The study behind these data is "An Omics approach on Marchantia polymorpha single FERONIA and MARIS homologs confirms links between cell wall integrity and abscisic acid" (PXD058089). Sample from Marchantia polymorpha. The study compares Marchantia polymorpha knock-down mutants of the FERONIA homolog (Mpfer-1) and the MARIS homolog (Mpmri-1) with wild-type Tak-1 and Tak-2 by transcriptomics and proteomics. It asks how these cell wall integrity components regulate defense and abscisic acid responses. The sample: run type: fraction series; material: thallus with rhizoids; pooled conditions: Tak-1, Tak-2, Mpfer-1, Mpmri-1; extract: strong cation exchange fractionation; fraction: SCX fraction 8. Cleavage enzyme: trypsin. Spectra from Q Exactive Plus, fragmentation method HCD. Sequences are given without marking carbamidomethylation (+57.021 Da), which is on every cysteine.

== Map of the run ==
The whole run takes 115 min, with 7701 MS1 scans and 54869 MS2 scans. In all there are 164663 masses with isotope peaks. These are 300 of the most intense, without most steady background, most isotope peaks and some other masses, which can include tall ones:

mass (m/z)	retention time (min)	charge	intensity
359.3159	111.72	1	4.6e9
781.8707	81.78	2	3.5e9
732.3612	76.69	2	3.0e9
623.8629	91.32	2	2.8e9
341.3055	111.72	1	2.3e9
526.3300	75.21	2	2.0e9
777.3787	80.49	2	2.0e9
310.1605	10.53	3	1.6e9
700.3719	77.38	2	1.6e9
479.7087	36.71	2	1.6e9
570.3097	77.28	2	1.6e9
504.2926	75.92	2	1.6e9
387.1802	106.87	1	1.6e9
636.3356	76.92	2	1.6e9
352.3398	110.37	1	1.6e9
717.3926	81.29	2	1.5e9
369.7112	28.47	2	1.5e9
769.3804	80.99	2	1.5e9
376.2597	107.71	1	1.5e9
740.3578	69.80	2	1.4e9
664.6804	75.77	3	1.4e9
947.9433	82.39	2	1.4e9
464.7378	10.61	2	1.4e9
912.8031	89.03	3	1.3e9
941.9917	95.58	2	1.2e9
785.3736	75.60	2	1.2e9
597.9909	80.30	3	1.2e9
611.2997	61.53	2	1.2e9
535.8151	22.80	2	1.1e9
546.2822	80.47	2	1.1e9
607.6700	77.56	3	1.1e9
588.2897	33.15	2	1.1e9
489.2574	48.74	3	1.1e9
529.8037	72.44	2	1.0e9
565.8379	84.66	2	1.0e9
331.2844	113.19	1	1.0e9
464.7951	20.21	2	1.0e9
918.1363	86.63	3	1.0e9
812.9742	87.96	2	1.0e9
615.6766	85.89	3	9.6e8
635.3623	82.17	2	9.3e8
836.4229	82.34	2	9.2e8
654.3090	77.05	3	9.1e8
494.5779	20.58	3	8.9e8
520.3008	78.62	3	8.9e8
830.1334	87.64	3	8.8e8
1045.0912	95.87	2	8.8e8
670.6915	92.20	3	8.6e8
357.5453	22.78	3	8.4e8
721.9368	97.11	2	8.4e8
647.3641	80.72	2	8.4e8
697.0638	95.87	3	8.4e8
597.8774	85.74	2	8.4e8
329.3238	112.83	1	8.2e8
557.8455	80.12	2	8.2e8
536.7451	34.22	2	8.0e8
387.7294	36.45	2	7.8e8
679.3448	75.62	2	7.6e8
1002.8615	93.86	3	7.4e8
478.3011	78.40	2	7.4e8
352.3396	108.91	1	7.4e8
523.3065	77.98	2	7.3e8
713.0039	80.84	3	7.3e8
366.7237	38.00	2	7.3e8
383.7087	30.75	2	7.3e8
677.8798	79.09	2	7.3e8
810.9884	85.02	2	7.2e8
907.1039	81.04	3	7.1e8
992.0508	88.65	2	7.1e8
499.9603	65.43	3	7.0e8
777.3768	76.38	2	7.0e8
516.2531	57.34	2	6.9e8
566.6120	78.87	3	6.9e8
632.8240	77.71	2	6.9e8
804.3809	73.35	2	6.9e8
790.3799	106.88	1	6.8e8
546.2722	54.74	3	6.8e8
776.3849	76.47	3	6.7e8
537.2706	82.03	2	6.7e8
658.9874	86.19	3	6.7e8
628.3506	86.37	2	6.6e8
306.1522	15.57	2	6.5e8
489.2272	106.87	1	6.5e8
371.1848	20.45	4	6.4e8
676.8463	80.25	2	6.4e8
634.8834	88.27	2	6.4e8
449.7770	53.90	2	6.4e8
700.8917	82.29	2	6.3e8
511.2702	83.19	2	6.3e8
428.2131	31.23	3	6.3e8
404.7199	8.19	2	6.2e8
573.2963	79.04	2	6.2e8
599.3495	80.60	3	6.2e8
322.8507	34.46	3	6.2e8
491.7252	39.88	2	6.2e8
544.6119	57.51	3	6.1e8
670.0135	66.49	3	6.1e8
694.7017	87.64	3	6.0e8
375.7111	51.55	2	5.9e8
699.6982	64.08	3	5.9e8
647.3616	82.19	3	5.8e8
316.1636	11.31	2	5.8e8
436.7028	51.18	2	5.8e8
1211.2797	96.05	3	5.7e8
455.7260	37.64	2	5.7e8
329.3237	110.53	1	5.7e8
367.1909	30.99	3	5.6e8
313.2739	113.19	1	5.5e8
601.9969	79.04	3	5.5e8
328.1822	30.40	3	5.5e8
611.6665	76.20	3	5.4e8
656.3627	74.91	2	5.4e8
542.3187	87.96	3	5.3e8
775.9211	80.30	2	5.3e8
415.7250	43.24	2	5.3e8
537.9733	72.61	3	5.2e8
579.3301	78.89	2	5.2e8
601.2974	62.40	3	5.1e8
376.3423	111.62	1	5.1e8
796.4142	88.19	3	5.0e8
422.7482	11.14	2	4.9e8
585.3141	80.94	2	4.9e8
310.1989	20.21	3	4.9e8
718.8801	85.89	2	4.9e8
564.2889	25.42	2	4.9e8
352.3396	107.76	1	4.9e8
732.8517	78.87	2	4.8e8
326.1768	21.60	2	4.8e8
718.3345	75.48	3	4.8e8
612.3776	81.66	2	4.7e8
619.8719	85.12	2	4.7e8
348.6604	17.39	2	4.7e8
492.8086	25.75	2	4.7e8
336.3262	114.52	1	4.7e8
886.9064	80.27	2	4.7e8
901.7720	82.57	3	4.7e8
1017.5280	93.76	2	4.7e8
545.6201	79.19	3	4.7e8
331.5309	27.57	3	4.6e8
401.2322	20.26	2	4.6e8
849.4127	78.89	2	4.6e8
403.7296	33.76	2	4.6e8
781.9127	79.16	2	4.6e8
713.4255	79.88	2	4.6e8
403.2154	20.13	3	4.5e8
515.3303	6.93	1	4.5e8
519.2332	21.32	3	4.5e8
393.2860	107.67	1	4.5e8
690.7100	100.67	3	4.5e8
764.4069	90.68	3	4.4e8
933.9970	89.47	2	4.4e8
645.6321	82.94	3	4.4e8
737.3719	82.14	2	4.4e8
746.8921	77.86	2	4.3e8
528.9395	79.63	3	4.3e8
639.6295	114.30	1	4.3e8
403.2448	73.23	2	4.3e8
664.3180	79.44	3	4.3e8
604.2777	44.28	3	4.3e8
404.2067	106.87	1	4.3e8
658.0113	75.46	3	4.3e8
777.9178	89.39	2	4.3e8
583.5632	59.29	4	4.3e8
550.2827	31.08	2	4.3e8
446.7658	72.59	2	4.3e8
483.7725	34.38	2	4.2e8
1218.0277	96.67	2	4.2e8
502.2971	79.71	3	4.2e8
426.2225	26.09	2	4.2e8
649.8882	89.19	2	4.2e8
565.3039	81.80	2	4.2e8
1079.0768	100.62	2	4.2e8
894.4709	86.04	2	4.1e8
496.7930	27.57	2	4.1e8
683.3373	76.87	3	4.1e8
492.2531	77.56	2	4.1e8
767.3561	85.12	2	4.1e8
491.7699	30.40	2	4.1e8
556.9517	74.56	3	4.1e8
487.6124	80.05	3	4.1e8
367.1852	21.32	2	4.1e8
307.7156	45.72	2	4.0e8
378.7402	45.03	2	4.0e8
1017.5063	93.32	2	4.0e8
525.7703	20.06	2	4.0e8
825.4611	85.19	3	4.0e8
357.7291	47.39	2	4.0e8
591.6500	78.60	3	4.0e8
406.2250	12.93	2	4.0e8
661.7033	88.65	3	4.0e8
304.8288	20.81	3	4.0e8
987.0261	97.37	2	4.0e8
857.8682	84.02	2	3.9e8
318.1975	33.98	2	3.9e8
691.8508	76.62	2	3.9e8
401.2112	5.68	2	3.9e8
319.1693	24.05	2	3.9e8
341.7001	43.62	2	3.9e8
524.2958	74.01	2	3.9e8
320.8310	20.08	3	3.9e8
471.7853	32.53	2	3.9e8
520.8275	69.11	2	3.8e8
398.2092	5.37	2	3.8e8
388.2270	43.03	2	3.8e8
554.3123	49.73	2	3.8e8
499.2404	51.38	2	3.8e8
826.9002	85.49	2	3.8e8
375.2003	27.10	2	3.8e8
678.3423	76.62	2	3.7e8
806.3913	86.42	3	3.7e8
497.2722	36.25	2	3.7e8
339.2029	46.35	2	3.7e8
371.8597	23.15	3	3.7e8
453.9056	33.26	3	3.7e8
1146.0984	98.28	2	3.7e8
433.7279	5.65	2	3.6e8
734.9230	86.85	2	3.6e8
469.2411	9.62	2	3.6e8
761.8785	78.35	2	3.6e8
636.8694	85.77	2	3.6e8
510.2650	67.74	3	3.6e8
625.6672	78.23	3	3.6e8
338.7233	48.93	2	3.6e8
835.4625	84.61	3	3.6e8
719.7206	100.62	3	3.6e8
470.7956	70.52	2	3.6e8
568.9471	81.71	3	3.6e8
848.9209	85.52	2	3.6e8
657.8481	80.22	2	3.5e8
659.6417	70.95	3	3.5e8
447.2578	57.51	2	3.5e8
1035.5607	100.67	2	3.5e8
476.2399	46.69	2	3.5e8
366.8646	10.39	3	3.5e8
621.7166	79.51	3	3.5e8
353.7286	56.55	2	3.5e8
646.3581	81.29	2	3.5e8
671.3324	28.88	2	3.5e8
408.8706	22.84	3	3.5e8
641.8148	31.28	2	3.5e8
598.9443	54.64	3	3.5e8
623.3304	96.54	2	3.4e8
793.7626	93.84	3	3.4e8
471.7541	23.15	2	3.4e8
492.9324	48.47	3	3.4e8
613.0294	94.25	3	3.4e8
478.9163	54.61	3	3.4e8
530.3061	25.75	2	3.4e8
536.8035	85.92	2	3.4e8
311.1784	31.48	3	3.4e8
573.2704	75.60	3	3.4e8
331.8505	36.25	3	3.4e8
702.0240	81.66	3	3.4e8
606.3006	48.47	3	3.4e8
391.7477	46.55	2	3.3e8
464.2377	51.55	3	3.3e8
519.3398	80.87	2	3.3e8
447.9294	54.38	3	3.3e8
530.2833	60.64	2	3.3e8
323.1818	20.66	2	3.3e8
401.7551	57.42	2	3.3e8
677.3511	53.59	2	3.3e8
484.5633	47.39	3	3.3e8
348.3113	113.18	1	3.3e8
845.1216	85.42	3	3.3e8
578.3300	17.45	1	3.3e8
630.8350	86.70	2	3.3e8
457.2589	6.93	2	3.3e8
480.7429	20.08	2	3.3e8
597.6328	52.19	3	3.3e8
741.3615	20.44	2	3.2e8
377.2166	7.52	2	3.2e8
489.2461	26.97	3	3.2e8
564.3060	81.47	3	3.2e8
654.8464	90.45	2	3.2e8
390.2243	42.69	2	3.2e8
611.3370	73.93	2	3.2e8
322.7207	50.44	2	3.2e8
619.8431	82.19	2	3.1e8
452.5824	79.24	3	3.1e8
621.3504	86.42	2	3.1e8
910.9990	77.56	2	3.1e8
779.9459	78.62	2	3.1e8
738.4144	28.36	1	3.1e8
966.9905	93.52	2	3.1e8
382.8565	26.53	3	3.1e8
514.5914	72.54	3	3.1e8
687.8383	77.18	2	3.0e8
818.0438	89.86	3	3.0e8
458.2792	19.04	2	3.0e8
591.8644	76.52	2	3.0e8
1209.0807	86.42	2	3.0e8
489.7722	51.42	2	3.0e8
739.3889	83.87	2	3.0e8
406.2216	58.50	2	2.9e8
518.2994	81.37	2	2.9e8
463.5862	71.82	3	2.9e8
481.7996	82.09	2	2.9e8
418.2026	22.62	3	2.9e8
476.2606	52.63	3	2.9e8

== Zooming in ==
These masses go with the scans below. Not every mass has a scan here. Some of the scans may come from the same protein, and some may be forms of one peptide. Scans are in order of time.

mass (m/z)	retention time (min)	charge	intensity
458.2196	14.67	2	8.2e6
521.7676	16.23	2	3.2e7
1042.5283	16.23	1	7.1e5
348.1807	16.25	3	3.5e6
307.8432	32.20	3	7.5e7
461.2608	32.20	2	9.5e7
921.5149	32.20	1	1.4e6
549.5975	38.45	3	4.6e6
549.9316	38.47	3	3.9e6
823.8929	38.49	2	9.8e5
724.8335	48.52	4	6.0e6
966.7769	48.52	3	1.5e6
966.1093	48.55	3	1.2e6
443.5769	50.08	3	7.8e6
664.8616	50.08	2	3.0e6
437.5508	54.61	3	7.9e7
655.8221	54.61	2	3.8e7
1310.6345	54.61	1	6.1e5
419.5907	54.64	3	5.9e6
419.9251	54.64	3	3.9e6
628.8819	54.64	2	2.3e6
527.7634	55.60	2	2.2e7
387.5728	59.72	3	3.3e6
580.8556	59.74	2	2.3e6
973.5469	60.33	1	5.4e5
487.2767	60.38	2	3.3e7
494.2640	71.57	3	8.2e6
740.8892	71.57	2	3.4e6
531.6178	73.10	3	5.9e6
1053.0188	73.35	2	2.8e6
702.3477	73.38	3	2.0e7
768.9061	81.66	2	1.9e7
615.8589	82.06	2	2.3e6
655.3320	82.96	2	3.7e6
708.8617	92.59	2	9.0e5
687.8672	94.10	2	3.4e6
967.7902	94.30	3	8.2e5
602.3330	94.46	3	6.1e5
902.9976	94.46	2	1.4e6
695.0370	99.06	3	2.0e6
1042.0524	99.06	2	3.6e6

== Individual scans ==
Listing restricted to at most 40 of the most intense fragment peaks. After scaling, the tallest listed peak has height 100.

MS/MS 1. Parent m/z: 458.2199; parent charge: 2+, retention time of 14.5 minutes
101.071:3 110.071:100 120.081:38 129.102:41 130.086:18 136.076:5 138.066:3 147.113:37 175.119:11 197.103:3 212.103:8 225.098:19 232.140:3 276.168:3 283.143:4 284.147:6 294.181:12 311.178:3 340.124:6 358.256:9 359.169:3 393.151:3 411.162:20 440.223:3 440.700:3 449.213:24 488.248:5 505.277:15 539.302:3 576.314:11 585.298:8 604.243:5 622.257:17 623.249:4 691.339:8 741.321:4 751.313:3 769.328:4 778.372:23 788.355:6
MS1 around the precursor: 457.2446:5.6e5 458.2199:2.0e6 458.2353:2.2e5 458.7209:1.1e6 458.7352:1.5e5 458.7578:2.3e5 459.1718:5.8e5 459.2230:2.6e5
Fragment annotation:
- 147.113: y1
- 294.181: y2
- 505.277: y4
- 576.314: y5
- 691.339: y6
- 778.372: y7
- 225.098: b2
- 340.124: b3
- 411.162: b4
- 622.257: b6
- 769.328: b7
- 129.102: y1-H2O
- 130.086: y1-NH3
- 488.248: y4-NH3
- 393.151: b4-H2O
- 604.243: b6-H2O
- 751.313: b7-H2O
- 197.103: a2
- 449.213: parent-H2O++
- 212.103: internal PN
- 359.169: internal PNF
- 110.071: imm H
- 120.081: imm F
Ranked matches:
  HSDAPNFK	99%

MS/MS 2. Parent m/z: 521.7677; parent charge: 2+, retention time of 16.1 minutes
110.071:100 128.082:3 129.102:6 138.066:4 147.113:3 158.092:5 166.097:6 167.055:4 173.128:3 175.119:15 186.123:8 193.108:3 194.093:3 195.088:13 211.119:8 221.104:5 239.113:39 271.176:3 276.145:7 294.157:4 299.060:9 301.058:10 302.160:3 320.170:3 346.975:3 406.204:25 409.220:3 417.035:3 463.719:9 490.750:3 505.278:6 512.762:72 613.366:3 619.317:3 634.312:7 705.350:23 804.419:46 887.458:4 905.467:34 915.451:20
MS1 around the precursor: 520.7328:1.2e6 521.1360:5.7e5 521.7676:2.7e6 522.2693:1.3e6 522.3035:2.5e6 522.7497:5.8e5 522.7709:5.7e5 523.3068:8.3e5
Fragment annotation:
- 175.119: y1
- 406.204: y4
- 634.312: y6
- 705.350: y7
- 804.419: y8
- 905.467: y9
- 239.113: b2
- 409.220: b4
- 158.092: y1-NH3
- 887.458: y9-H2O
- 221.104: b2-H2O
- 320.170: b3-H2O
- 619.317: b6-H2O
- 211.119: a2
- 512.762: parent-H2O++
- 110.071: imm H
Ranked matches:
  HTVALDSSGR	99%

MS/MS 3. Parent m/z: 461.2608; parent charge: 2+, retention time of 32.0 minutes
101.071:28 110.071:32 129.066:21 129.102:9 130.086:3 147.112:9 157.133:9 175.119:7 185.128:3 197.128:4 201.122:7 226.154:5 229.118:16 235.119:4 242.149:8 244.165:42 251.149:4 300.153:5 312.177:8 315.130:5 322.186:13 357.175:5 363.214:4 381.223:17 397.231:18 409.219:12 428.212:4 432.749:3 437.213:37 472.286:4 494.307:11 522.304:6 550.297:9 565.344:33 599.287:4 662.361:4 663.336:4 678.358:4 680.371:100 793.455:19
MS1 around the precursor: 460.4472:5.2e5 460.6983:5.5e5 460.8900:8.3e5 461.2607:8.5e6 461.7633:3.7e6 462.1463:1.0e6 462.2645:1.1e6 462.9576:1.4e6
Fragment annotation:
- 147.112: y1
- 244.165: y2
- 381.223: y3
- 494.307: y4
- 565.344: y5
- 680.371: y6
- 793.455: y7
- 397.231: y7++
- 432.749: y8++
- 129.066: b2
- 242.149: b3
- 357.175: b4
- 428.212: b5
- 678.358: b7
- 129.102: y1-H2O
- 130.086: y1-NH3
- 226.154: y2-H2O
- 363.214: y3-H2O
- 662.361: y6-H2O
- 101.071: a2
- 157.133: internal AI-CO
- 185.128: internal AI
- 201.122: internal ID-CO
- 229.118: internal ID
- 235.119: internal HP
- 251.149: internal LH
- 300.153: internal AID
- 322.186: internal ALH
- 437.213: internal DALH
- 110.071: imm H
Ranked matches:
  GAIDALHPK	99%

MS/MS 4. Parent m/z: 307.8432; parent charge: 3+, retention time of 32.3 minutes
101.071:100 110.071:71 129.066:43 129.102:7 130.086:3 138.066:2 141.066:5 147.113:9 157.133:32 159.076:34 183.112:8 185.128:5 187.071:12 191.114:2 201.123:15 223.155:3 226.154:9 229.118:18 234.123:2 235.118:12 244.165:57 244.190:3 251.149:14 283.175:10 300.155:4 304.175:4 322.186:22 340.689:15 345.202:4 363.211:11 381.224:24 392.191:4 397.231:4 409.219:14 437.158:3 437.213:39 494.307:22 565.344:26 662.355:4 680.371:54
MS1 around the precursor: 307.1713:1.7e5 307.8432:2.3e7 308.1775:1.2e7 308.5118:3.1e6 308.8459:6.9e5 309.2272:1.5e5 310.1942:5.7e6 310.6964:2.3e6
The same neutral mass as scan 3, in a different charge state and at about the same time. The peaks in common include that scan's b2, y1, y2, y3, y4, y5, y6 and y7++.
Fragment annotation:
- 147.113: y1
- 244.165: y2
- 381.224: y3
- 191.114: y3++
- 494.307: y4
- 565.344: y5
- 283.175: y5++
- 680.371: y6
- 340.689: y6++
- 397.231: y7++
- 129.066: b2
- 129.102: y1-H2O
- 130.086: y1-NH3
- 226.154: y2-H2O
- 363.211: y3-H2O
- 662.355: y6-H2O
- 101.071: a2
- 157.133: internal AI-CO
- 159.076: internal DA-CO
- 185.128: internal AI
- 187.071: internal DA
- 201.123: internal ID-CO
- 223.155: internal LH-CO
- 229.118: internal ID
- 235.118: internal HP
- 251.149: internal LH
- 300.155: internal AID
- 322.186: internal ALH
- 437.213: internal DALH
- 110.071: imm H
Ranked matches:
  GAIDALHPK	99%

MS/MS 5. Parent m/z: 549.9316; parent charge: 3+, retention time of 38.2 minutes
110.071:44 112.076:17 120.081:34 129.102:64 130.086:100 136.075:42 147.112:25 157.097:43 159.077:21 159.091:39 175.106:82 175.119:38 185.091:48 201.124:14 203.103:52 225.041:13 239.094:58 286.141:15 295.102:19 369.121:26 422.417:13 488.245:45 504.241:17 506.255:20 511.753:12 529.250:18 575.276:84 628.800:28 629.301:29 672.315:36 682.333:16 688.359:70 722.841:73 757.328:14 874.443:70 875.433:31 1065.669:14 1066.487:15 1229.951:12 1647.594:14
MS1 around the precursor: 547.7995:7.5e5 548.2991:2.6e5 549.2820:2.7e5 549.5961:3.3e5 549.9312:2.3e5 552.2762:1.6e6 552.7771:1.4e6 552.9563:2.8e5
Fragment annotation:
- 175.119: y1
- 488.245: y4
- 575.276: y5
- 688.359: y6
- 874.443: y7
- 506.255: y8++
- 722.841: y13++
- 203.103: b2
- 628.800: b12++
- 672.315: b13++
- 185.091: b2-H2O
- 286.141: b3-H2O
- 175.106: a2
- 159.077: internal TG
- 201.124: internal IS
- 110.071: imm H
- 159.091: imm W
- 629.301: b12++ isotope
Ranked matches:
  TTTSTGSHWISPSER isolated at M+1	99%

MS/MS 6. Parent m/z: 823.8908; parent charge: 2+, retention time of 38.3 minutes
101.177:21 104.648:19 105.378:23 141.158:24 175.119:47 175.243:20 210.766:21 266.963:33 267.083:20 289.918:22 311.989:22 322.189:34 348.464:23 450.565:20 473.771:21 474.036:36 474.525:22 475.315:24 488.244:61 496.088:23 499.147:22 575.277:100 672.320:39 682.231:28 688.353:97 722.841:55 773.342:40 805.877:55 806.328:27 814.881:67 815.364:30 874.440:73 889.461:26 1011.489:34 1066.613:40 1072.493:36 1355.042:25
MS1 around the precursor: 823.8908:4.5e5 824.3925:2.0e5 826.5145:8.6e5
Fragment annotation:
- 175.119: y1
- 488.244: y4
- 575.277: y5
- 688.353: y6
- 874.440: y7
- 1011.489: y8
- 722.841: y13++
- 773.342: b8
- 1072.493: b10
- 672.320: b13++
- 814.881: parent-H2O++
- 815.364: parent-NH3++
Ranked matches:
  TTTSTGSHWISPSER	99%

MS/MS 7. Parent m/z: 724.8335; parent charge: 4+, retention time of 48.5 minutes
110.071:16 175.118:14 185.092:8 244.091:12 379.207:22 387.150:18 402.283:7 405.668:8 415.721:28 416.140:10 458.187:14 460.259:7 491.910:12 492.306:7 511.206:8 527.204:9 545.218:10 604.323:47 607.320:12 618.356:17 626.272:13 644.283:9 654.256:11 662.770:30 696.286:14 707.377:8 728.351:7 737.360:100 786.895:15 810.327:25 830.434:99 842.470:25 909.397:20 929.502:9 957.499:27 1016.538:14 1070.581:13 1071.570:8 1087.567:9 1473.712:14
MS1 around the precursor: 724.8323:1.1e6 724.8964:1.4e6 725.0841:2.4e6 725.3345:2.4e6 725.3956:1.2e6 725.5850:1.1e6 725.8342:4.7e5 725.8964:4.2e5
Fragment annotation:
- 175.118: y1
- 402.283: y3
- 618.356: y5
- 830.434: y7
- 415.721: y7++
- 929.502: y8
- 1016.538: y9
- 1087.567: y10
- 1473.712: y14
- 737.360: y14++
- 491.910: y14+++
- 786.895: y15++
- 511.206: b4
- 696.286: b6
- 810.327: b7
- 405.668: b7++
- 909.397: b8
- 662.770: b12++
- 728.351: y14-H2O++
- 654.256: b12-NH3++
- 185.092: internal PS
- 244.091: internal NE
- 387.150: internal PSSD
- 416.140: internal GDNE
- 458.187: internal DNEV
- 545.218: internal PSSDAS
- 110.071: imm H
Ranked matches:
  NMHQNANVGDNEVPSSDASVPDTDVKR	99%

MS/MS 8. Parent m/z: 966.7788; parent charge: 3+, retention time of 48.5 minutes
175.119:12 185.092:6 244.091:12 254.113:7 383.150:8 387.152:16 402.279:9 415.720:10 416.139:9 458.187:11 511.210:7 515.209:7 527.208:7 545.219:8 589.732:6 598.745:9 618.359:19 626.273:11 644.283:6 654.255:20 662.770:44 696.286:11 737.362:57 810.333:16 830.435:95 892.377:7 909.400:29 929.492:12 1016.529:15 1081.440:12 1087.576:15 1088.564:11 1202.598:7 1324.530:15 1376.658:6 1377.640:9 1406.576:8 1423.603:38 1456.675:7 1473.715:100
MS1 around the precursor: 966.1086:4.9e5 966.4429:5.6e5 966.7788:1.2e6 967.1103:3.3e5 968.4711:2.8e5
Fragment annotation:
- 175.119: y1
- 402.279: y3
- 618.359: y5
- 830.435: y7
- 415.720: y7++
- 929.492: y8
- 1016.529: y9
- 1087.576: y10
- 1202.598: y11
- 1376.658: y13
- 1473.715: y14
- 737.362: y14++
- 383.150: b3
- 511.210: b4
- 696.286: b6
- 810.333: b7
- 909.400: b8
- 1081.440: b10
- 1324.530: b12
- 662.770: b12++
- 1423.603: b13
- 1456.675: y14-NH3
- 892.377: b8-NH3
- 589.732: b11-NH3++
- 654.255: b12-NH3++
- 1406.576: b13-NH3
- 185.092: internal PS
- 244.091: internal NE
- 387.152: internal PSSD
- 416.139: internal GDNE
- 458.187: internal DNEV
- 545.219: internal PSSDAS
Ranked matches:
  NMHQNANVGDNEVPSSDASVPDTDVKR isolated at M+2	99%

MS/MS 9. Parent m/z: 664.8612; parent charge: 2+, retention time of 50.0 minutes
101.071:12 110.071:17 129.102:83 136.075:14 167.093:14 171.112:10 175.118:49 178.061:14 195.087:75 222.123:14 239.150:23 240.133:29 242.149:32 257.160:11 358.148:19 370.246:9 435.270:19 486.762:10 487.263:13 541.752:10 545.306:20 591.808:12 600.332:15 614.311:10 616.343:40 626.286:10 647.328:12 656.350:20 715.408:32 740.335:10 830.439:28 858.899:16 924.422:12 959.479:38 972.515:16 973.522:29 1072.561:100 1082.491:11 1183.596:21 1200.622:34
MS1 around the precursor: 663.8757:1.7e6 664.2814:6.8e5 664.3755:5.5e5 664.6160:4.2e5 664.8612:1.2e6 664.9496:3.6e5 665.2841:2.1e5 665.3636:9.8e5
Fragment annotation:
- 175.118: y1
- 545.306: y5
- 616.343: y6
- 715.408: y7
- 830.439: y8
- 959.479: y9
- 1072.561: y10
- 1200.622: y11
- 257.160: b2
- 370.246: b3
- 614.311: b5
- 1183.596: y11-NH3
- 591.808: y11-H2O++
- 239.150: b2-H2O
- 240.133: b2-NH3
- 656.350: parent-NH3++
- 171.112: internal VA
- 242.149: internal QL
- 101.071: imm Q
Ranked matches:
  KQLEDVAGLAER	99%

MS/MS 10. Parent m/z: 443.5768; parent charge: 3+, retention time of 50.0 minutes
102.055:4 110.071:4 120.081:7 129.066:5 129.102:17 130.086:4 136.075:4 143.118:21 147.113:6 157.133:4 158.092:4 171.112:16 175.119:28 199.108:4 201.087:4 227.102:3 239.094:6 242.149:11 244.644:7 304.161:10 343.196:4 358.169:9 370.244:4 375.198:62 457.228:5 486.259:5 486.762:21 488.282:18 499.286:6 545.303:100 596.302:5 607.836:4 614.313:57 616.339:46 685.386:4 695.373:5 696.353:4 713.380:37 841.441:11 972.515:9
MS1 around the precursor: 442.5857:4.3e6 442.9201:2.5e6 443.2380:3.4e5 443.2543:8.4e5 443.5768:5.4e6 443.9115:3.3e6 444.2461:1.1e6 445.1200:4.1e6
Same neutral mass as scan 9, at another charge and at about the same time. The peaks in common include scan 9's b3, b5, y1, y5 and y6.
Fragment annotation:
- 175.119: y1
- 304.161: y2
- 375.198: y3
- 488.282: y4
- 244.644: y4++
- 545.303: y5
- 616.339: y6
- 370.244: b3
- 499.286: b4
- 614.313: b5
- 713.380: b6
- 841.441: b8
- 158.092: y1-NH3
- 358.169: y3-NH3
- 596.302: b5-H2O
- 695.373: b6-H2O
- 696.353: b6-NH3
- 685.386: a6
- 129.066: internal AG
- 143.118: internal VA-CO
- 171.112: internal VA
- 201.087: internal AE
- 242.149: internal QL
- 457.228: internal LEDV
- 102.055: imm E
Ranked matches:
  KQLEDVAGLAER	99%

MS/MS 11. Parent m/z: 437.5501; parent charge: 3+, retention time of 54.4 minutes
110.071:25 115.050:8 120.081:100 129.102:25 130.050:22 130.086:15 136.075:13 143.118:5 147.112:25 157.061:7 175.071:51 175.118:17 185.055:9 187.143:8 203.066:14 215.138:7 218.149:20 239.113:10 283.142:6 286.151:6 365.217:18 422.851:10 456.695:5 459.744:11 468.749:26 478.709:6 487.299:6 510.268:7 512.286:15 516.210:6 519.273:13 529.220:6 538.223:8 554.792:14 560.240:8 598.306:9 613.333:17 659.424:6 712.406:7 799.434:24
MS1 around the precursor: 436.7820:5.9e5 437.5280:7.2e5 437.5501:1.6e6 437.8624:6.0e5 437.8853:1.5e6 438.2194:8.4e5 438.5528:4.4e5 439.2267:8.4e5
Fragment annotation:
- 147.112: y1
- 218.149: y2
- 365.217: y3
- 512.286: y4
- 613.333: y5
- 712.406: y6
- 799.434: y7
- 468.749: y8++
- 519.273: y9++
- 554.792: y10++
- 598.306: y11++
- 203.066: b2
- 129.102: y1-H2O
- 130.086: y1-NH3
- 459.744: y8-H2O++
- 510.268: y9-H2O++
- 185.055: b2-H2O
- 175.071: a2
- 239.113: internal TH
- 110.071: imm H
- 120.081: imm F
Ranked matches:
  DSATHSVTFFAK	99%

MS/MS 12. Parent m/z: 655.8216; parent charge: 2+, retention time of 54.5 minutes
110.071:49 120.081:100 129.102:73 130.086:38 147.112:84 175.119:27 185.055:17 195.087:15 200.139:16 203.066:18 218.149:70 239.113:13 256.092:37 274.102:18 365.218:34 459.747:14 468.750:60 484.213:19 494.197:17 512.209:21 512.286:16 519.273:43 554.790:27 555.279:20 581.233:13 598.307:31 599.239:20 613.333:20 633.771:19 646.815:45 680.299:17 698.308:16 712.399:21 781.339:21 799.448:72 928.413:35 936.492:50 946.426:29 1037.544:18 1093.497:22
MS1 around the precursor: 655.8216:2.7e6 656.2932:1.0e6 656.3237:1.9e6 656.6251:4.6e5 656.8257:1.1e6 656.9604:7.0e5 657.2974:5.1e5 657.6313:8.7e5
The same neutral mass as scan 11, at another charge and at about the same time. The peaks in common include that scan's y3, y4, y5, y6, y8++, y9++, y10++ and y11++.
Fragment annotation:
- 147.112: y1
- 218.149: y2
- 365.218: y3
- 512.286: y4
- 613.333: y5
- 712.399: y6
- 936.492: y8
- 468.750: y8++
- 1037.544: y9
- 519.273: y9++
- 554.790: y10++
- 598.307: y11++
- 203.066: b2
- 274.102: b3
- 512.209: b5
- 599.239: b6
- 698.308: b7
- 946.426: b9
- 1093.497: b10
- 129.102: y1-H2O
- 130.086: y1-NH3
- 200.139: y2-H2O
- 459.747: y8-H2O++
- 185.055: b2-H2O
- 256.092: b3-H2O
- 494.197: b5-H2O
- 581.233: b6-H2O
- 680.299: b7-H2O
- 781.339: b8-H2O
- 928.413: b9-H2O
- 484.213: a5
- 646.815: parent-H2O++
- 239.113: internal TH
- 110.071: imm H
- 120.081: imm F
Ranked matches:
  DSATHSVTFFAK	99%

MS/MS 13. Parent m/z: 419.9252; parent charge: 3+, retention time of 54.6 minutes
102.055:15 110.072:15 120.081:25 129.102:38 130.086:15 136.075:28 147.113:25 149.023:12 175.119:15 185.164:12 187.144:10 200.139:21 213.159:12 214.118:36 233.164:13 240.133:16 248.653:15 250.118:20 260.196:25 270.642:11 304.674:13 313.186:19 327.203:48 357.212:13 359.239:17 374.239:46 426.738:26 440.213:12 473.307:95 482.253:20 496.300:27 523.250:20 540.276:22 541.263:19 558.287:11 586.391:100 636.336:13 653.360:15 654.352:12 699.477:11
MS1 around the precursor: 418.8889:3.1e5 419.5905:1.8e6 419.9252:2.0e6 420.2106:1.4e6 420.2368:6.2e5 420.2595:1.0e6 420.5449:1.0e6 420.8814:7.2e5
Fragment annotation:
- 147.113: y1
- 260.196: y2
- 374.239: y3
- 473.307: y4
- 586.391: y5
- 699.477: y6
- 558.287: b5
- 129.102: y1-H2O
- 130.086: y1-NH3
- 357.212: y3-NH3
- 240.133: b2-NH3
- 120.081: b2-H2O++
- 440.213: b4-NH3
- 540.276: b5-H2O
- 541.263: b5-NH3
- 270.642: b5-H2O++
- 653.360: b6-H2O
- 185.164: internal LV-CO
- 200.139: internal KA
- 213.159: internal LV
- 214.118: internal VN
- 327.203: internal LVN
- 102.055: imm E
Ranked matches:
  QKAETLLVNIK isolated at M+1	99%

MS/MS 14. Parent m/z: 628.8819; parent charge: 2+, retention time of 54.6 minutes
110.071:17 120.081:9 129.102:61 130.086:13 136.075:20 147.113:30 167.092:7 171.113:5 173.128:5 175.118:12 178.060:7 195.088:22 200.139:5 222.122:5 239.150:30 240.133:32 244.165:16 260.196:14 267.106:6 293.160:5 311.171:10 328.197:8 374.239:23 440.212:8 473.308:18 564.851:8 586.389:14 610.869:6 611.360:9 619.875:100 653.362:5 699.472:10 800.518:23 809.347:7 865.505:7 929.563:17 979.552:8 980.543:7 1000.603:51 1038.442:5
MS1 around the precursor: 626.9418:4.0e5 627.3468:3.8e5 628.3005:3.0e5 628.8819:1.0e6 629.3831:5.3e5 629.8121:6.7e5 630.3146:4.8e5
Fragment annotation:
- 147.113: y1
- 260.196: y2
- 374.239: y3
- 473.308: y4
- 586.389: y5
- 699.472: y6
- 800.518: y7
- 929.563: y8
- 1000.603: y9
- 564.851: y10++
- 328.197: b3
- 129.102: y1-H2O
- 130.086: y1-NH3
- 239.150: b2-H2O
- 240.133: b2-NH3
- 311.171: b3-NH3
- 440.212: b4-NH3
- 653.362: b6-H2O
- 865.505: b8-H2O
- 979.552: b9-H2O
- 980.543: b9-NH3
- 619.875: parent-H2O++
- 200.139: internal KA
Ranked matches:
  QKAETLLVNIK	99%

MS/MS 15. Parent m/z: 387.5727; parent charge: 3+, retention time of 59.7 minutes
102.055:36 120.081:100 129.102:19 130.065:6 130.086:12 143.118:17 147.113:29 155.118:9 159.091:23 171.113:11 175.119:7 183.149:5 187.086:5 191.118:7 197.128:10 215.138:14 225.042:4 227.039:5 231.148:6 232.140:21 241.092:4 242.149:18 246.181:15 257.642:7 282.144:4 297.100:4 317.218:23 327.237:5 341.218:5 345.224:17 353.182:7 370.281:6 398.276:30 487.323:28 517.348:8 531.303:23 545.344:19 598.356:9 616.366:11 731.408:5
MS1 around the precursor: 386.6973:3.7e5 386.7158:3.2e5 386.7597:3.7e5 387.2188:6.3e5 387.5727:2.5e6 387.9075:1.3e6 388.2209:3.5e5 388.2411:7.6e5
Fragment annotation:
- 147.113: y1
- 246.181: y2
- 317.218: y3
- 487.323: y5
- 616.366: y6
- 327.237: b3
- 398.276: b4
- 545.344: b5
- 731.408: b7
- 129.102: y1-H2O
- 130.086: y1-NH3
- 598.356: y6-H2O
- 155.118: b3-H2O++
- 370.281: a4
- 517.348: a5
- 143.118: internal VA-CO
- 171.113: internal VA
- 242.149: internal GIA
- 341.218: internal GIAV
- 102.055: imm E
- 120.081: imm F
Ranked matches:
  KVVAFEGIAVK	99%

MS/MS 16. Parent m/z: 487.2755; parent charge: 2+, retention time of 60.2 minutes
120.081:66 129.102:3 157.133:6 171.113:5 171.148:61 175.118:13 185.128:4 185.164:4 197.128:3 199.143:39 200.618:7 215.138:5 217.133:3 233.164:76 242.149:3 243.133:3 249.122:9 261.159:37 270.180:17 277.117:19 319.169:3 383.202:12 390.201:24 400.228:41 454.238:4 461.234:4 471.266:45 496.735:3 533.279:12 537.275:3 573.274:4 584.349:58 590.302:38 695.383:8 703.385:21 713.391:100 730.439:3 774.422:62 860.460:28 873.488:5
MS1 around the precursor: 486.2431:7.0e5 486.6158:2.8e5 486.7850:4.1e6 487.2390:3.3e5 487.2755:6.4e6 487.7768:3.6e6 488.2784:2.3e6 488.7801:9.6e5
Fragment annotation:
- 175.118: y1
- 400.228: y4
- 200.618: y4++
- 471.266: y5
- 584.349: y6
- 713.391: y7
- 860.460: y8
- 261.159: b2
- 390.201: b3
- 383.202: y4-NH3
- 454.238: y5-NH3
- 695.383: y7-H2O
- 233.164: a2
- 157.133: internal IA-CO
- 185.128: internal IA
- 215.138: internal EI-CO
- 243.133: internal EI
- 249.122: internal FE-CO
- 277.117: internal FE
- 461.234: internal FEIA
- 120.081: imm F
Ranked matches:
  IFEIAPGAR	99%

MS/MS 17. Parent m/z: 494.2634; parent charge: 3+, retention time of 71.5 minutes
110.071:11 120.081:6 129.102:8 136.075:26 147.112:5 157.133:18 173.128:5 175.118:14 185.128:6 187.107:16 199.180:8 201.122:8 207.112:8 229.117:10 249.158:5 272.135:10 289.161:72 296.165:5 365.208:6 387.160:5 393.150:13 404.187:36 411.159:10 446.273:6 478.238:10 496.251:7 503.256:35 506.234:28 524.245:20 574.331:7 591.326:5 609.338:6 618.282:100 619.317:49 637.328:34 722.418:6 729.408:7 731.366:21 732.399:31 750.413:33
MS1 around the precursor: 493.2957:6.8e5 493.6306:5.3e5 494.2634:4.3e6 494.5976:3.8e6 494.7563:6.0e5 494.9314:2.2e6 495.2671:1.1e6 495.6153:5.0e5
Fragment annotation:
- 175.118: y1
- 289.161: y2
- 404.187: y3
- 503.256: y4
- 618.282: y5
- 731.366: y6
- 411.159: b4
- 524.245: b5
- 637.328: b6
- 750.413: b7
- 272.135: y2-NH3
- 387.160: y3-NH3
- 393.150: b4-H2O
- 506.234: b5-H2O
- 619.317: b6-H2O
- 732.399: b7-H2O
- 496.251: a5
- 609.338: a6
- 722.418: a7
- 201.122: internal ID-CO
- 229.117: internal ID
- 110.071: imm H
Ranked matches:
  EGSHILLIDVDNR	99%

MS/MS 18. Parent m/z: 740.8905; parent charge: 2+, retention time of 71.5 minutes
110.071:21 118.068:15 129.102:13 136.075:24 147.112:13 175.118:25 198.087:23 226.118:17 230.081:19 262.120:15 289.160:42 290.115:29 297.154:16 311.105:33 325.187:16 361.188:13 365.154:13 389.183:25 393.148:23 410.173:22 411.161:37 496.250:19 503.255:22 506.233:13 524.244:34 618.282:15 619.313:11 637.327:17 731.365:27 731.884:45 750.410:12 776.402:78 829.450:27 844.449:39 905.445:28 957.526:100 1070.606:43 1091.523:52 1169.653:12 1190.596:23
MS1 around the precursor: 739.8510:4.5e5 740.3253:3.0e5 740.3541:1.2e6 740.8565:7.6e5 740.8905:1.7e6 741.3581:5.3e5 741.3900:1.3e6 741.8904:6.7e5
Same neutral mass as scan 17, at another charge and at about the same time. The peaks in common include scan 17's b5, b6, b7, y1, y2, y4, y5 and y6.
Fragment annotation:
- 175.118: y1
- 289.160: y2
- 503.255: y4
- 618.282: y5
- 731.365: y6
- 844.449: y7
- 957.526: y8
- 1070.606: y9
- 411.161: b4
- 524.244: b5
- 637.327: b6
- 750.410: b7
- 393.148: b4-H2O
- 506.233: b5-H2O
- 619.313: b6-H2O
- 496.250: a5
- 731.884: parent-H2O++
- 110.071: imm H
Ranked matches:
  EGSHILLIDVDNR	99%

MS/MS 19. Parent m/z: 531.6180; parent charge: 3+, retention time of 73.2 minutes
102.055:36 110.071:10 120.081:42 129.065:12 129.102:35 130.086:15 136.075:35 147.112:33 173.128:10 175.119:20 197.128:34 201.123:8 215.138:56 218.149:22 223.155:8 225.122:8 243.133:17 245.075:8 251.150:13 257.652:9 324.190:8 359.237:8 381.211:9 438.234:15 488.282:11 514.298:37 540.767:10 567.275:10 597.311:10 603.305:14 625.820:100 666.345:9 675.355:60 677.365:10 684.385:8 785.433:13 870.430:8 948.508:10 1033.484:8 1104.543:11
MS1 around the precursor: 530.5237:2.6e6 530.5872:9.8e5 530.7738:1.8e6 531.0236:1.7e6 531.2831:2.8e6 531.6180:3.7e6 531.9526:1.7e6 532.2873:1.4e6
Fragment annotation: none
Ranked matches: no confident match

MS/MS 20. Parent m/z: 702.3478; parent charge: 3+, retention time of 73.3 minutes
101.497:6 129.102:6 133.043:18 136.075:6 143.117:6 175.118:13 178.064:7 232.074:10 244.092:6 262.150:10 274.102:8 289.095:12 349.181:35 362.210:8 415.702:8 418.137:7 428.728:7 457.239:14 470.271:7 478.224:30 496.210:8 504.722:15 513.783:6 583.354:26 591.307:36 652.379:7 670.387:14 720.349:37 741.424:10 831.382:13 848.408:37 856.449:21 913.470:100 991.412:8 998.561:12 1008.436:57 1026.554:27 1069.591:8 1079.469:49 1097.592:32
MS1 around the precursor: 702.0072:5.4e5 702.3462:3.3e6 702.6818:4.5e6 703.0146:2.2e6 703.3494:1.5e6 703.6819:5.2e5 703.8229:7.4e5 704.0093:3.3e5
Fragment annotation:
- 175.118: y1
- 262.150: y2
- 349.181: y3
- 478.224: y4
- 591.307: y5
- 720.349: y6
- 848.408: y7
- 1008.436: y8
- 504.722: y8++
- 1079.469: y9
- 470.271: b4
- 583.354: b5
- 670.387: b6
- 741.424: b7
- 856.449: b8
- 428.728: b8++
- 913.470: b9
- 457.239: b9++
- 1026.554: b10
- 513.783: b10++
- 1097.592: b11
- 831.382: y7-NH3
- 415.702: y7-H2O++
- 991.412: y8-NH3
- 496.210: y8-NH3++
- 652.379: b6-H2O
- 362.210: b7-H2O++
- 998.561: a10
- 1069.591: a11
- 232.074: internal AC
- 244.092: internal ADG
- 274.102: internal SAD
- 289.095: internal CQ
- 418.137: internal CQE
- 133.043: imm C(cam)
Ranked matches:
  RIEALSADGLACQELESSR	99%

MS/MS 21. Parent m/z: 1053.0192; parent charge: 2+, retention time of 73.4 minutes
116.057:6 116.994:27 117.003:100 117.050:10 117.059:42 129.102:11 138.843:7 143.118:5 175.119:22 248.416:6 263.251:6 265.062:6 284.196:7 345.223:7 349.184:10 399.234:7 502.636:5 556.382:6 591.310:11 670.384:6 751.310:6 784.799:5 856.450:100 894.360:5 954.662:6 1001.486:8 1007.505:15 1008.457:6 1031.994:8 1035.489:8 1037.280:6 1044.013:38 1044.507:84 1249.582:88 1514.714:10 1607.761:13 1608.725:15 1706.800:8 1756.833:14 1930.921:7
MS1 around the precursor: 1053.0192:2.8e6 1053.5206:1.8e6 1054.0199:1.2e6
The same neutral mass as scan 20, in a different charge state and at about the same time. Shared peaks include that scan's b6, b8, y1, y3 and y5.
Fragment annotation:
- 175.119: y1
- 349.184: y3
- 591.310: y5
- 1249.582: y11
- 1706.800: y16
- 399.234: b3
- 670.384: b6
- 856.450: b8
- 1514.714: b14
- 1756.833: b16
- 1930.921: b18
- 1044.013: parent-H2O++
- 1044.507: parent-NH3++
Ranked matches:
  RIEALSADGLACQELESSR	90%

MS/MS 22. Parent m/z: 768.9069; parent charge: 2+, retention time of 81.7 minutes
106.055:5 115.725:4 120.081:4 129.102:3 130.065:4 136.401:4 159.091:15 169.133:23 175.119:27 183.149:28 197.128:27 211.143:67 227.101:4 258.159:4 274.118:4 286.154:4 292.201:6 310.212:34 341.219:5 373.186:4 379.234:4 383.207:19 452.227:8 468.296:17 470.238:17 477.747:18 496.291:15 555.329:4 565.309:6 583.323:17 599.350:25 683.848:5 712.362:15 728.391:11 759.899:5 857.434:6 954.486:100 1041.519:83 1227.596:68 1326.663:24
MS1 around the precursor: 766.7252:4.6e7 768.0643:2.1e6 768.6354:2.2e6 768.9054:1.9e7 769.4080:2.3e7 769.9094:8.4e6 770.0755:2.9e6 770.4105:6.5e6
Fragment annotation:
- 175.119: y1
- 599.350: y5
- 728.391: y6
- 857.434: y7
- 954.486: y8
- 477.747: y8++
- 1041.519: y9
- 1227.596: y10
- 1326.663: y11
- 712.362: y12++
- 211.143: b2
- 310.212: b3
- 496.291: b4
- 583.323: b5
- 292.201: b3-H2O
- 565.309: b5-H2O
- 183.149: a2
- 468.296: a4
- 555.329: a5
- 759.899: parent-H2O++
- 169.133: internal PV-CO
- 197.128: internal PV
- 227.101: internal PE
- 258.159: internal VW-CO
- 274.118: internal WS
- 286.154: internal VW
- 373.186: internal VWS
- 383.207: internal PVW
- 470.238: internal PVWS
- 159.091: imm W
Ranked matches:
  LPVWSPEEPIVDR	99%

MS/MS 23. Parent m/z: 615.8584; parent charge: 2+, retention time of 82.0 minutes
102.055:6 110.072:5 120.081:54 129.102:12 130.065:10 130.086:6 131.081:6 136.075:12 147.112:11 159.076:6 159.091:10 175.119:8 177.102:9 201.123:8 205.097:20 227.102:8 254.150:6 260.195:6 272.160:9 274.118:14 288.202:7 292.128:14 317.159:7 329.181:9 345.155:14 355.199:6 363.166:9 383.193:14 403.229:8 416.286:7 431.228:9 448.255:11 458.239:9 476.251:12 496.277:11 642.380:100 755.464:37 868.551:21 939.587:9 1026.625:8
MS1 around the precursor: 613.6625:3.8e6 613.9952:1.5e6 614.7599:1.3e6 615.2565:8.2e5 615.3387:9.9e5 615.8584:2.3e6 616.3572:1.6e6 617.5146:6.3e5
Fragment annotation:
- 147.112: y1
- 260.195: y2
- 416.286: y4
- 642.380: y6
- 755.464: y7
- 868.551: y8
- 939.587: y9
- 1026.625: y10
- 205.097: b2
- 292.128: b3
- 363.166: b4
- 476.251: b5
- 129.102: y1-H2O
- 130.086: y1-NH3
- 274.118: b3-H2O
- 345.155: b4-H2O
- 458.239: b5-H2O
- 177.102: a2
- 448.255: a5
- 131.081: internal SA-CO
- 159.076: internal SA
- 227.102: internal PE
- 254.150: internal SAL-H2O
- 272.160: internal SAL
- 329.181: internal GSAL
- 383.193: internal PEGV
- 496.277: internal PEGVL
- 102.055: imm E
- 120.081: imm F
Ranked matches:
  FGSALIPEGVLK	99%

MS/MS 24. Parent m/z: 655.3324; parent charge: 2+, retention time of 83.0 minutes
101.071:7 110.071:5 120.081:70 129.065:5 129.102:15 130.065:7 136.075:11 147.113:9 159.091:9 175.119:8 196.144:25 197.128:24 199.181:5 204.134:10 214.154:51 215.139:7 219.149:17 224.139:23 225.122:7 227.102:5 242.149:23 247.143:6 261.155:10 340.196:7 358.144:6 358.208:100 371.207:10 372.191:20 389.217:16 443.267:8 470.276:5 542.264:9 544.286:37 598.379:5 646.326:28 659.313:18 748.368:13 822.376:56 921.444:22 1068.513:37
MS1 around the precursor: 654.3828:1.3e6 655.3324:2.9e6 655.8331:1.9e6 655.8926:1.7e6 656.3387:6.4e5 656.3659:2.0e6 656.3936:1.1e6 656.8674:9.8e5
Fragment annotation:
- 147.113: y1
- 204.134: y2
- 261.155: y3
- 358.208: y4
- 544.286: y5
- 659.313: y6
- 822.376: y7
- 921.444: y8
- 1068.513: y9
- 242.149: b2
- 389.217: b3
- 129.102: y1-H2O
- 340.196: y4-H2O
- 224.139: b2-H2O
- 225.122: b2-NH3
- 371.207: b3-H2O
- 372.191: b3-NH3
- 470.276: b4-H2O
- 748.368: b6-H2O
- 101.071: a1
- 214.154: a2
- 646.326: parent-H2O++
- 219.149: internal FV-CO
- 247.143: internal FV
- 120.081: imm F
- 136.075: imm Y
- 159.091: imm W
Ranked matches:
  QLFVYDWPGGK	99%

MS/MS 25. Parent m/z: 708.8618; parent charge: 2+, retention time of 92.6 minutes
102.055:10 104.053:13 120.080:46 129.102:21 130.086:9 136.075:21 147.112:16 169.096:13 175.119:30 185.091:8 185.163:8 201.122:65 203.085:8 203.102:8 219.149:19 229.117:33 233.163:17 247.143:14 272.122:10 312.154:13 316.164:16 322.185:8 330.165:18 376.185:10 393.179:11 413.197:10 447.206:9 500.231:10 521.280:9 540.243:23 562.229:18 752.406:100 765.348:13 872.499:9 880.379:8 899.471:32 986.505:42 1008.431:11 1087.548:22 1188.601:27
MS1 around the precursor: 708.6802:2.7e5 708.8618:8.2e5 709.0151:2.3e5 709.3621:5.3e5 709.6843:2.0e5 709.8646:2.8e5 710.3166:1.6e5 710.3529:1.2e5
Fragment annotation:
- 175.119: y1
- 322.185: y2
- 752.406: y6
- 899.471: y7
- 986.505: y8
- 1087.548: y9
- 1188.601: y10
- 229.117: b2
- 330.165: b3
- 312.154: b3-H2O
- 413.197: b4-H2O
- 500.231: b5-H2O
- 201.122: a2
- 185.091: internal PS
- 203.102: internal TT
- 219.149: internal FV-CO
- 247.143: internal FV
- 120.080: imm F
Ranked matches:
  DITTSFPSFVFR	99%

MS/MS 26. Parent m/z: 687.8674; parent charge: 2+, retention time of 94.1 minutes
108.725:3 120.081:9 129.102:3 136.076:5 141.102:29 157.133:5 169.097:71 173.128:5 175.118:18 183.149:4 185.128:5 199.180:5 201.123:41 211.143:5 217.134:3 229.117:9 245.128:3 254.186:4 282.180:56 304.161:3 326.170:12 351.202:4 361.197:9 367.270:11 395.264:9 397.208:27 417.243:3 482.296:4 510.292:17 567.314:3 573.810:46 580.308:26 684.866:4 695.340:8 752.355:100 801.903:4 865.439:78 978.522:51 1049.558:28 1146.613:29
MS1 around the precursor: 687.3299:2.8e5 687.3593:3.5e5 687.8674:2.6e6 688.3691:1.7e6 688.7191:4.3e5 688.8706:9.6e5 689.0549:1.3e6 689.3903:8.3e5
Fragment annotation:
- 175.118: y1
- 304.161: y2
- 417.243: y3
- 580.308: y4
- 695.340: y5
- 752.355: y6
- 865.439: y7
- 978.522: y8
- 1049.558: y9
- 1146.613: y10
- 573.810: y10++
- 229.117: b2
- 326.170: b3
- 397.208: b4
- 510.292: b5
- 201.123: a2
- 482.296: a5
- 141.102: internal PA-CO
- 157.133: internal AL-CO
- 169.097: internal PA
- 183.149: internal LP-CO
- 185.128: internal AL
- 211.143: internal LP
- 282.180: internal LPA
- 395.264: internal LPAL
- 567.314: internal PALIGD
- 136.076: imm Y
Ranked matches:
  DLPALIGDYLER	99%

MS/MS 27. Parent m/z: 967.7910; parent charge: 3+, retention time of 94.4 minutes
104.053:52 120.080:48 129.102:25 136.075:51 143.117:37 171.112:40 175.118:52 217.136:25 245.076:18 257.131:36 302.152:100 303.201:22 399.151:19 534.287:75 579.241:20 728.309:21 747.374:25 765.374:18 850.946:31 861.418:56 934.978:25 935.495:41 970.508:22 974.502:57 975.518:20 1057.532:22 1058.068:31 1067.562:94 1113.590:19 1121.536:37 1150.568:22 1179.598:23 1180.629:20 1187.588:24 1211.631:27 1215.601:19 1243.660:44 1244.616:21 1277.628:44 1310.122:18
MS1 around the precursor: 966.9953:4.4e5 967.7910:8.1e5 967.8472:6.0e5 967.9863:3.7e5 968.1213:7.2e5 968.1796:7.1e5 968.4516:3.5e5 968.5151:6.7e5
Fragment annotation:
- 175.118: y1
- 747.374: y6
- 861.418: y7
- 974.502: y8
- 1121.536: y9
- 1277.628: y11
- 171.112: b2
- 1057.532: y9-CH4SO
- 728.309: b7-H2O
- 143.117: a2
- 104.053: imm M
- 136.075: imm Y
Ranked matches:
  VATCGAWSQAYDELAGVM[Oxidation]INEMQAIR isolated at M+1	90%

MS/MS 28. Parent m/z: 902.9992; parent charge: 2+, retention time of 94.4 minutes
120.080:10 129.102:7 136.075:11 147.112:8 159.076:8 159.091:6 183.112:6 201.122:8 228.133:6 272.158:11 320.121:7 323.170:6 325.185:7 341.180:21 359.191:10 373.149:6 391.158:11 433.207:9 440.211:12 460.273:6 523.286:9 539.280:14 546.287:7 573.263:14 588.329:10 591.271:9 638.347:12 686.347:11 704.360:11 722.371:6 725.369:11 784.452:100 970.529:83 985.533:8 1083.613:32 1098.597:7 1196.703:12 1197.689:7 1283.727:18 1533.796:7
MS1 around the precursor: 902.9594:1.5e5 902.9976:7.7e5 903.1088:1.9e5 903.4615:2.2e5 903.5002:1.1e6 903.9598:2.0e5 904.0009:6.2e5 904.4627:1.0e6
Fragment annotation:
- 147.112: y1
- 460.273: y4
- 588.329: y5
- 784.452: y7
- 970.529: y8
- 1083.613: y9
- 1196.703: y10
- 1283.727: y11
- 159.076: b2
- 272.158: b3
- 359.191: b4
- 722.371: b7
- 129.102: y1-H2O
- 341.180: b4-H2O
- 591.271: b6-H2O
- 704.360: b7-H2O
- 183.112: internal IS-H2O
- 201.122: internal IS
- 228.133: internal VQ
- 325.185: internal PVQ
- 440.211: internal PVQD
- 539.280: internal PVQDV
- 638.347: internal PVQDVV
- 136.075: imm Y
- 159.091: imm W
Ranked matches:
  SAISYSLLWPVQDVVK	99%

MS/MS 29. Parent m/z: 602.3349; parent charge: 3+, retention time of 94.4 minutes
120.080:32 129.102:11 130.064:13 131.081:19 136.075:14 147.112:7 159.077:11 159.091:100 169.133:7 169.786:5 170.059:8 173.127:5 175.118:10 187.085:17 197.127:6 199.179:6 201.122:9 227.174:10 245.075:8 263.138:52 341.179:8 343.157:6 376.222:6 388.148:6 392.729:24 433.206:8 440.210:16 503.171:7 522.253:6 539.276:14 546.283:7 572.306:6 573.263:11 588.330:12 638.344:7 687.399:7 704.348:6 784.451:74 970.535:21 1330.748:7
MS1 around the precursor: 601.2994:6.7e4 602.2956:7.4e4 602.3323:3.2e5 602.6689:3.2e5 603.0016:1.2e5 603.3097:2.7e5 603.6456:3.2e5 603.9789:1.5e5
The same neutral mass as scan 28, in a different charge state and at about the same time. The peaks in common include scan 28's b2, y1, y5, y7 and y8.
Fragment annotation:
- 147.112: y1
- 173.127: y3++
- 588.330: y5
- 687.399: y6
- 784.451: y7
- 392.729: y7++
- 970.535: y8
- 159.077: b2
- 522.253: b5
- 129.102: y1-H2O
- 341.179: b4-H2O
- 131.081: a2
- 169.133: internal PV-CO
- 197.127: internal PV
- 199.179: internal LL-CO
- 201.122: internal IS
- 227.174: internal LL
- 343.157: internal VQD
- 440.210: internal PVQD
- 539.276: internal PVQDV
- 638.344: internal PVQDVV
- 136.075: imm Y
- 159.091: imm W
Ranked matches:
  SAISYSLLWPVQDVVK	99%

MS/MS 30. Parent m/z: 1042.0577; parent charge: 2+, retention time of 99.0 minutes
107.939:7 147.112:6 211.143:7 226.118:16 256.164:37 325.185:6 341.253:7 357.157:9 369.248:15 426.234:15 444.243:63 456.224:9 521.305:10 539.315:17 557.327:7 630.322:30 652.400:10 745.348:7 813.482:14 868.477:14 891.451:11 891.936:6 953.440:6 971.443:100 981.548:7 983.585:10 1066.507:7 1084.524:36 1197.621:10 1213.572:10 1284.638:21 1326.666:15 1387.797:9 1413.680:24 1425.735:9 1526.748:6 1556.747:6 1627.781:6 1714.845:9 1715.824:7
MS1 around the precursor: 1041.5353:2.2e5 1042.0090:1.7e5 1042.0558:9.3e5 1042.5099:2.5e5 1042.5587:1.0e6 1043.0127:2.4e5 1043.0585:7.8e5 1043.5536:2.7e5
Fragment annotation:
- 147.112: y1
- 444.243: y4
- 630.322: y5
- 745.348: y6
- 971.443: y8
- 1084.524: y9
- 1284.638: y11
- 1413.680: y12
- 1714.845: y15
- 256.164: b3
- 369.248: b4
- 557.327: b6
- 426.234: y4-H2O
- 953.440: y8-H2O
- 1066.507: y9-H2O
- 539.315: b6-H2O
- 652.400: b7-H2O
- 868.477: b9-H2O
- 981.548: b10-H2O
- 341.253: a4
- 211.143: internal LP
Ranked matches:
  AALLSTIESLLPEDWPAEK	90%

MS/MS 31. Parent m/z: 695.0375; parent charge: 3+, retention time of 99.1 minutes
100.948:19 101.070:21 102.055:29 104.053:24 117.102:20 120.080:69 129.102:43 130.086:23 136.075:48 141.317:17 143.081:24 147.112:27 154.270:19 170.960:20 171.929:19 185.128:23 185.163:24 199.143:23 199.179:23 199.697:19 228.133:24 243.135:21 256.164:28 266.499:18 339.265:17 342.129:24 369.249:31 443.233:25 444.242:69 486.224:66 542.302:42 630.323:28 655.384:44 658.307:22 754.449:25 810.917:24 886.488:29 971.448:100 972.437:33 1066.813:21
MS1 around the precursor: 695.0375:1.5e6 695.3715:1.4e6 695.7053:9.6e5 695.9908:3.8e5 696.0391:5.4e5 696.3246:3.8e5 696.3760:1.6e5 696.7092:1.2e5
The same neutral mass as scan 30, at another charge and at about the same time. Recurring here: scan 30's b3, b4, y1, y4, y5 and y8.
Fragment annotation:
- 147.112: y1
- 444.242: y4
- 630.323: y5
- 971.448: y8
- 486.224: y8++
- 143.081: b2
- 256.164: b3
- 369.249: b4
- 886.488: b9
- 129.102: y1-H2O
- 130.086: y1-NH3
- 342.129: internal PED
- 102.055: imm E
Ranked matches:
  AALLSTIESLLPEDWPAEK	90%

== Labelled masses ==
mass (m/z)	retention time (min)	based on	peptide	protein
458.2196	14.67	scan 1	HSDAPNFK	Tubulin--tyrosine ligase-like protein 12 SET-like domain-containing protein (A0A176VGM5)
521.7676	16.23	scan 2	HTVALDSSGR	RCC1-like domain-containing protein (A0A2R6XCI8)
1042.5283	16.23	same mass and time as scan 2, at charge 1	HTVALDSSGR	RCC1-like domain-containing protein (A0A2R6XCI8)
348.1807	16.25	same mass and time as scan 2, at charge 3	HTVALDSSGR	RCC1-like domain-containing protein (A0A2R6XCI8)
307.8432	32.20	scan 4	GAIDALHPK	Globin domain-containing protein (A0A176WAI3)
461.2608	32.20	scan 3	GAIDALHPK	Globin domain-containing protein (A0A176WAI3)
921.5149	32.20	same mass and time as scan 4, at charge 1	GAIDALHPK	Globin domain-containing protein (A0A176WAI3)
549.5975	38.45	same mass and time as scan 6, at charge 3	TTTSTGSHWISPSER	RCC1-like domain-containing protein (A0A2R6XCI8)
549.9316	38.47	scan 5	TTTSTGSHWISPSER isolated at M+1	RCC1-like domain-containing protein (A0A2R6XCI8)
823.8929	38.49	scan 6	TTTSTGSHWISPSER	RCC1-like domain-containing protein (A0A2R6XCI8)
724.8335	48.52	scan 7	NMHQNANVGDNEVPSSDASVPDTDVKR	RCC1-like domain-containing protein (A0A2R6XCI8)
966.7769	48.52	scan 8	NMHQNANVGDNEVPSSDASVPDTDVKR isolated at M+2	RCC1-like domain-containing protein (A0A2R6XCI8)
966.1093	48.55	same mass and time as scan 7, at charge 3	NMHQNANVGDNEVPSSDASVPDTDVKR	RCC1-like domain-containing protein (A0A2R6XCI8)
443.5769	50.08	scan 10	KQLEDVAGLAER	Tubulin--tyrosine ligase-like protein 12 SET-like domain-containing protein (A0A176VGM5)
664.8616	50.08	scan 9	KQLEDVAGLAER	Tubulin--tyrosine ligase-like protein 12 SET-like domain-containing protein (A0A176VGM5)
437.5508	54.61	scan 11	DSATHSVTFFAK	Globin domain-containing protein (A0A176WAI3)
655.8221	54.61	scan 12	DSATHSVTFFAK	Globin domain-containing protein (A0A176WAI3)
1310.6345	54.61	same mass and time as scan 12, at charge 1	DSATHSVTFFAK	Globin domain-containing protein (A0A176WAI3)
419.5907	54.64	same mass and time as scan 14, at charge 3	QKAETLLVNIK	Tubulin--tyrosine ligase-like protein 12 SET-like domain-containing protein (A0A176VGM5)
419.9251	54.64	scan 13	QKAETLLVNIK isolated at M+1	Tubulin--tyrosine ligase-like protein 12 SET-like domain-containing protein (A0A176VGM5)
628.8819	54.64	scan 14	QKAETLLVNIK	Tubulin--tyrosine ligase-like protein 12 SET-like domain-containing protein (A0A176VGM5)
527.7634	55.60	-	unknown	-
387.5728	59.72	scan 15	KVVAFEGIAVK	RCC1-like domain-containing protein (A0A2R6XCI8)
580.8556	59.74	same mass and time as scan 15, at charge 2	KVVAFEGIAVK	RCC1-like domain-containing protein (A0A2R6XCI8)
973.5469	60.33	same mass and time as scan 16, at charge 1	IFEIAPGAR	a variant or close relative of Globin domain-containing protein (A0A176WAI3)
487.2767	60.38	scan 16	IFEIAPGAR	a variant or close relative of Globin domain-containing protein (A0A176WAI3)
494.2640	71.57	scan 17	EGSHILLIDVDNR	Methanethiol oxidase (A0A176VE88)
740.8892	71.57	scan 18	EGSHILLIDVDNR	Methanethiol oxidase (A0A176VE88)
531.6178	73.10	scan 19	unknown	-
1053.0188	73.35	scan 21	RIEALSADGLACQELESSR	RCC1-like domain-containing protein (A0A2R6XCI8)
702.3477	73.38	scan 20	RIEALSADGLACQELESSR	RCC1-like domain-containing protein (A0A2R6XCI8)
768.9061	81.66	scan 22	LPVWSPEEPIVDR	Tubulin--tyrosine ligase-like protein 12 SET-like domain-containing protein (A0A176VGM5)
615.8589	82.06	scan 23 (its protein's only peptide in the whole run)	FGSALIPEGVLK	Queuine tRNA-ribosyltransferase catalytic subunit 1 (A0A176VXL4) (rests on one peptide)
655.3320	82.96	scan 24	QLFVYDWPGGK	Methanethiol oxidase (A0A176VE88)
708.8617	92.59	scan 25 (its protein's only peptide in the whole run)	DITTSFPSFVFR	EF-hand domain-containing protein (A0AAF6BK72) (rests on one peptide)
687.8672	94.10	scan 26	DLPALIGDYLER	Tubulin--tyrosine ligase-like protein 12 SET-like domain-containing protein (A0A176VGM5)
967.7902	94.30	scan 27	VATCGAWSQAYDELAGVM[Oxidation]INEMQAIR isolated at M+1	Globin domain-containing protein (A0A176WAI3)
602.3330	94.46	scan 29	SAISYSLLWPVQDVVK	Tubulin--tyrosine ligase-like protein 12 SET-like domain-containing protein (A0A176VGM5)
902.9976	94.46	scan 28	SAISYSLLWPVQDVVK	Tubulin--tyrosine ligase-like protein 12 SET-like domain-containing protein (A0A176VGM5)
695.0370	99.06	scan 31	AALLSTIESLLPEDWPAEK	Globin domain-containing protein (A0A176WAI3)
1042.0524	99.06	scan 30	AALLSTIESLLPEDWPAEK	Globin domain-containing protein (A0A176WAI3)

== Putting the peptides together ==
- Scans 1, 9, 10, 13, 14, 22, 26, 28 and 29: 6 peptides of Tubulin--tyrosine ligase-like protein 12 SET-like domain-containing protein (AXG93_2584s1530, A0A176VGM5). These scans cover residues 84-95, 123-133, 371-383, 421-428, 442-457 and 619-630 of its 880 residues.
- Scans 2, 5, 6, 7, 8, 15, 20 and 21: 5 peptides of RCC1-like domain-containing protein (MARPO_0023s0125, A0A2R6XCI8). These scans cover residues 164-174, 286-295, 372-405 and 420-446 of its 451 residues.
- Scans 3, 4, 11, 12, 16, 27, 30 and 31: 5 peptides of Globin domain-containing protein (AXG93_1112s1240, A0A176WAI3) or of its close relatives.
- Scans 17, 18 and 24: 2 peptides of Methanethiol oxidase (AXG93_4101s1030, A0A176VE88). These scans cover residues 244-254 and 438-450 of its 490 residues.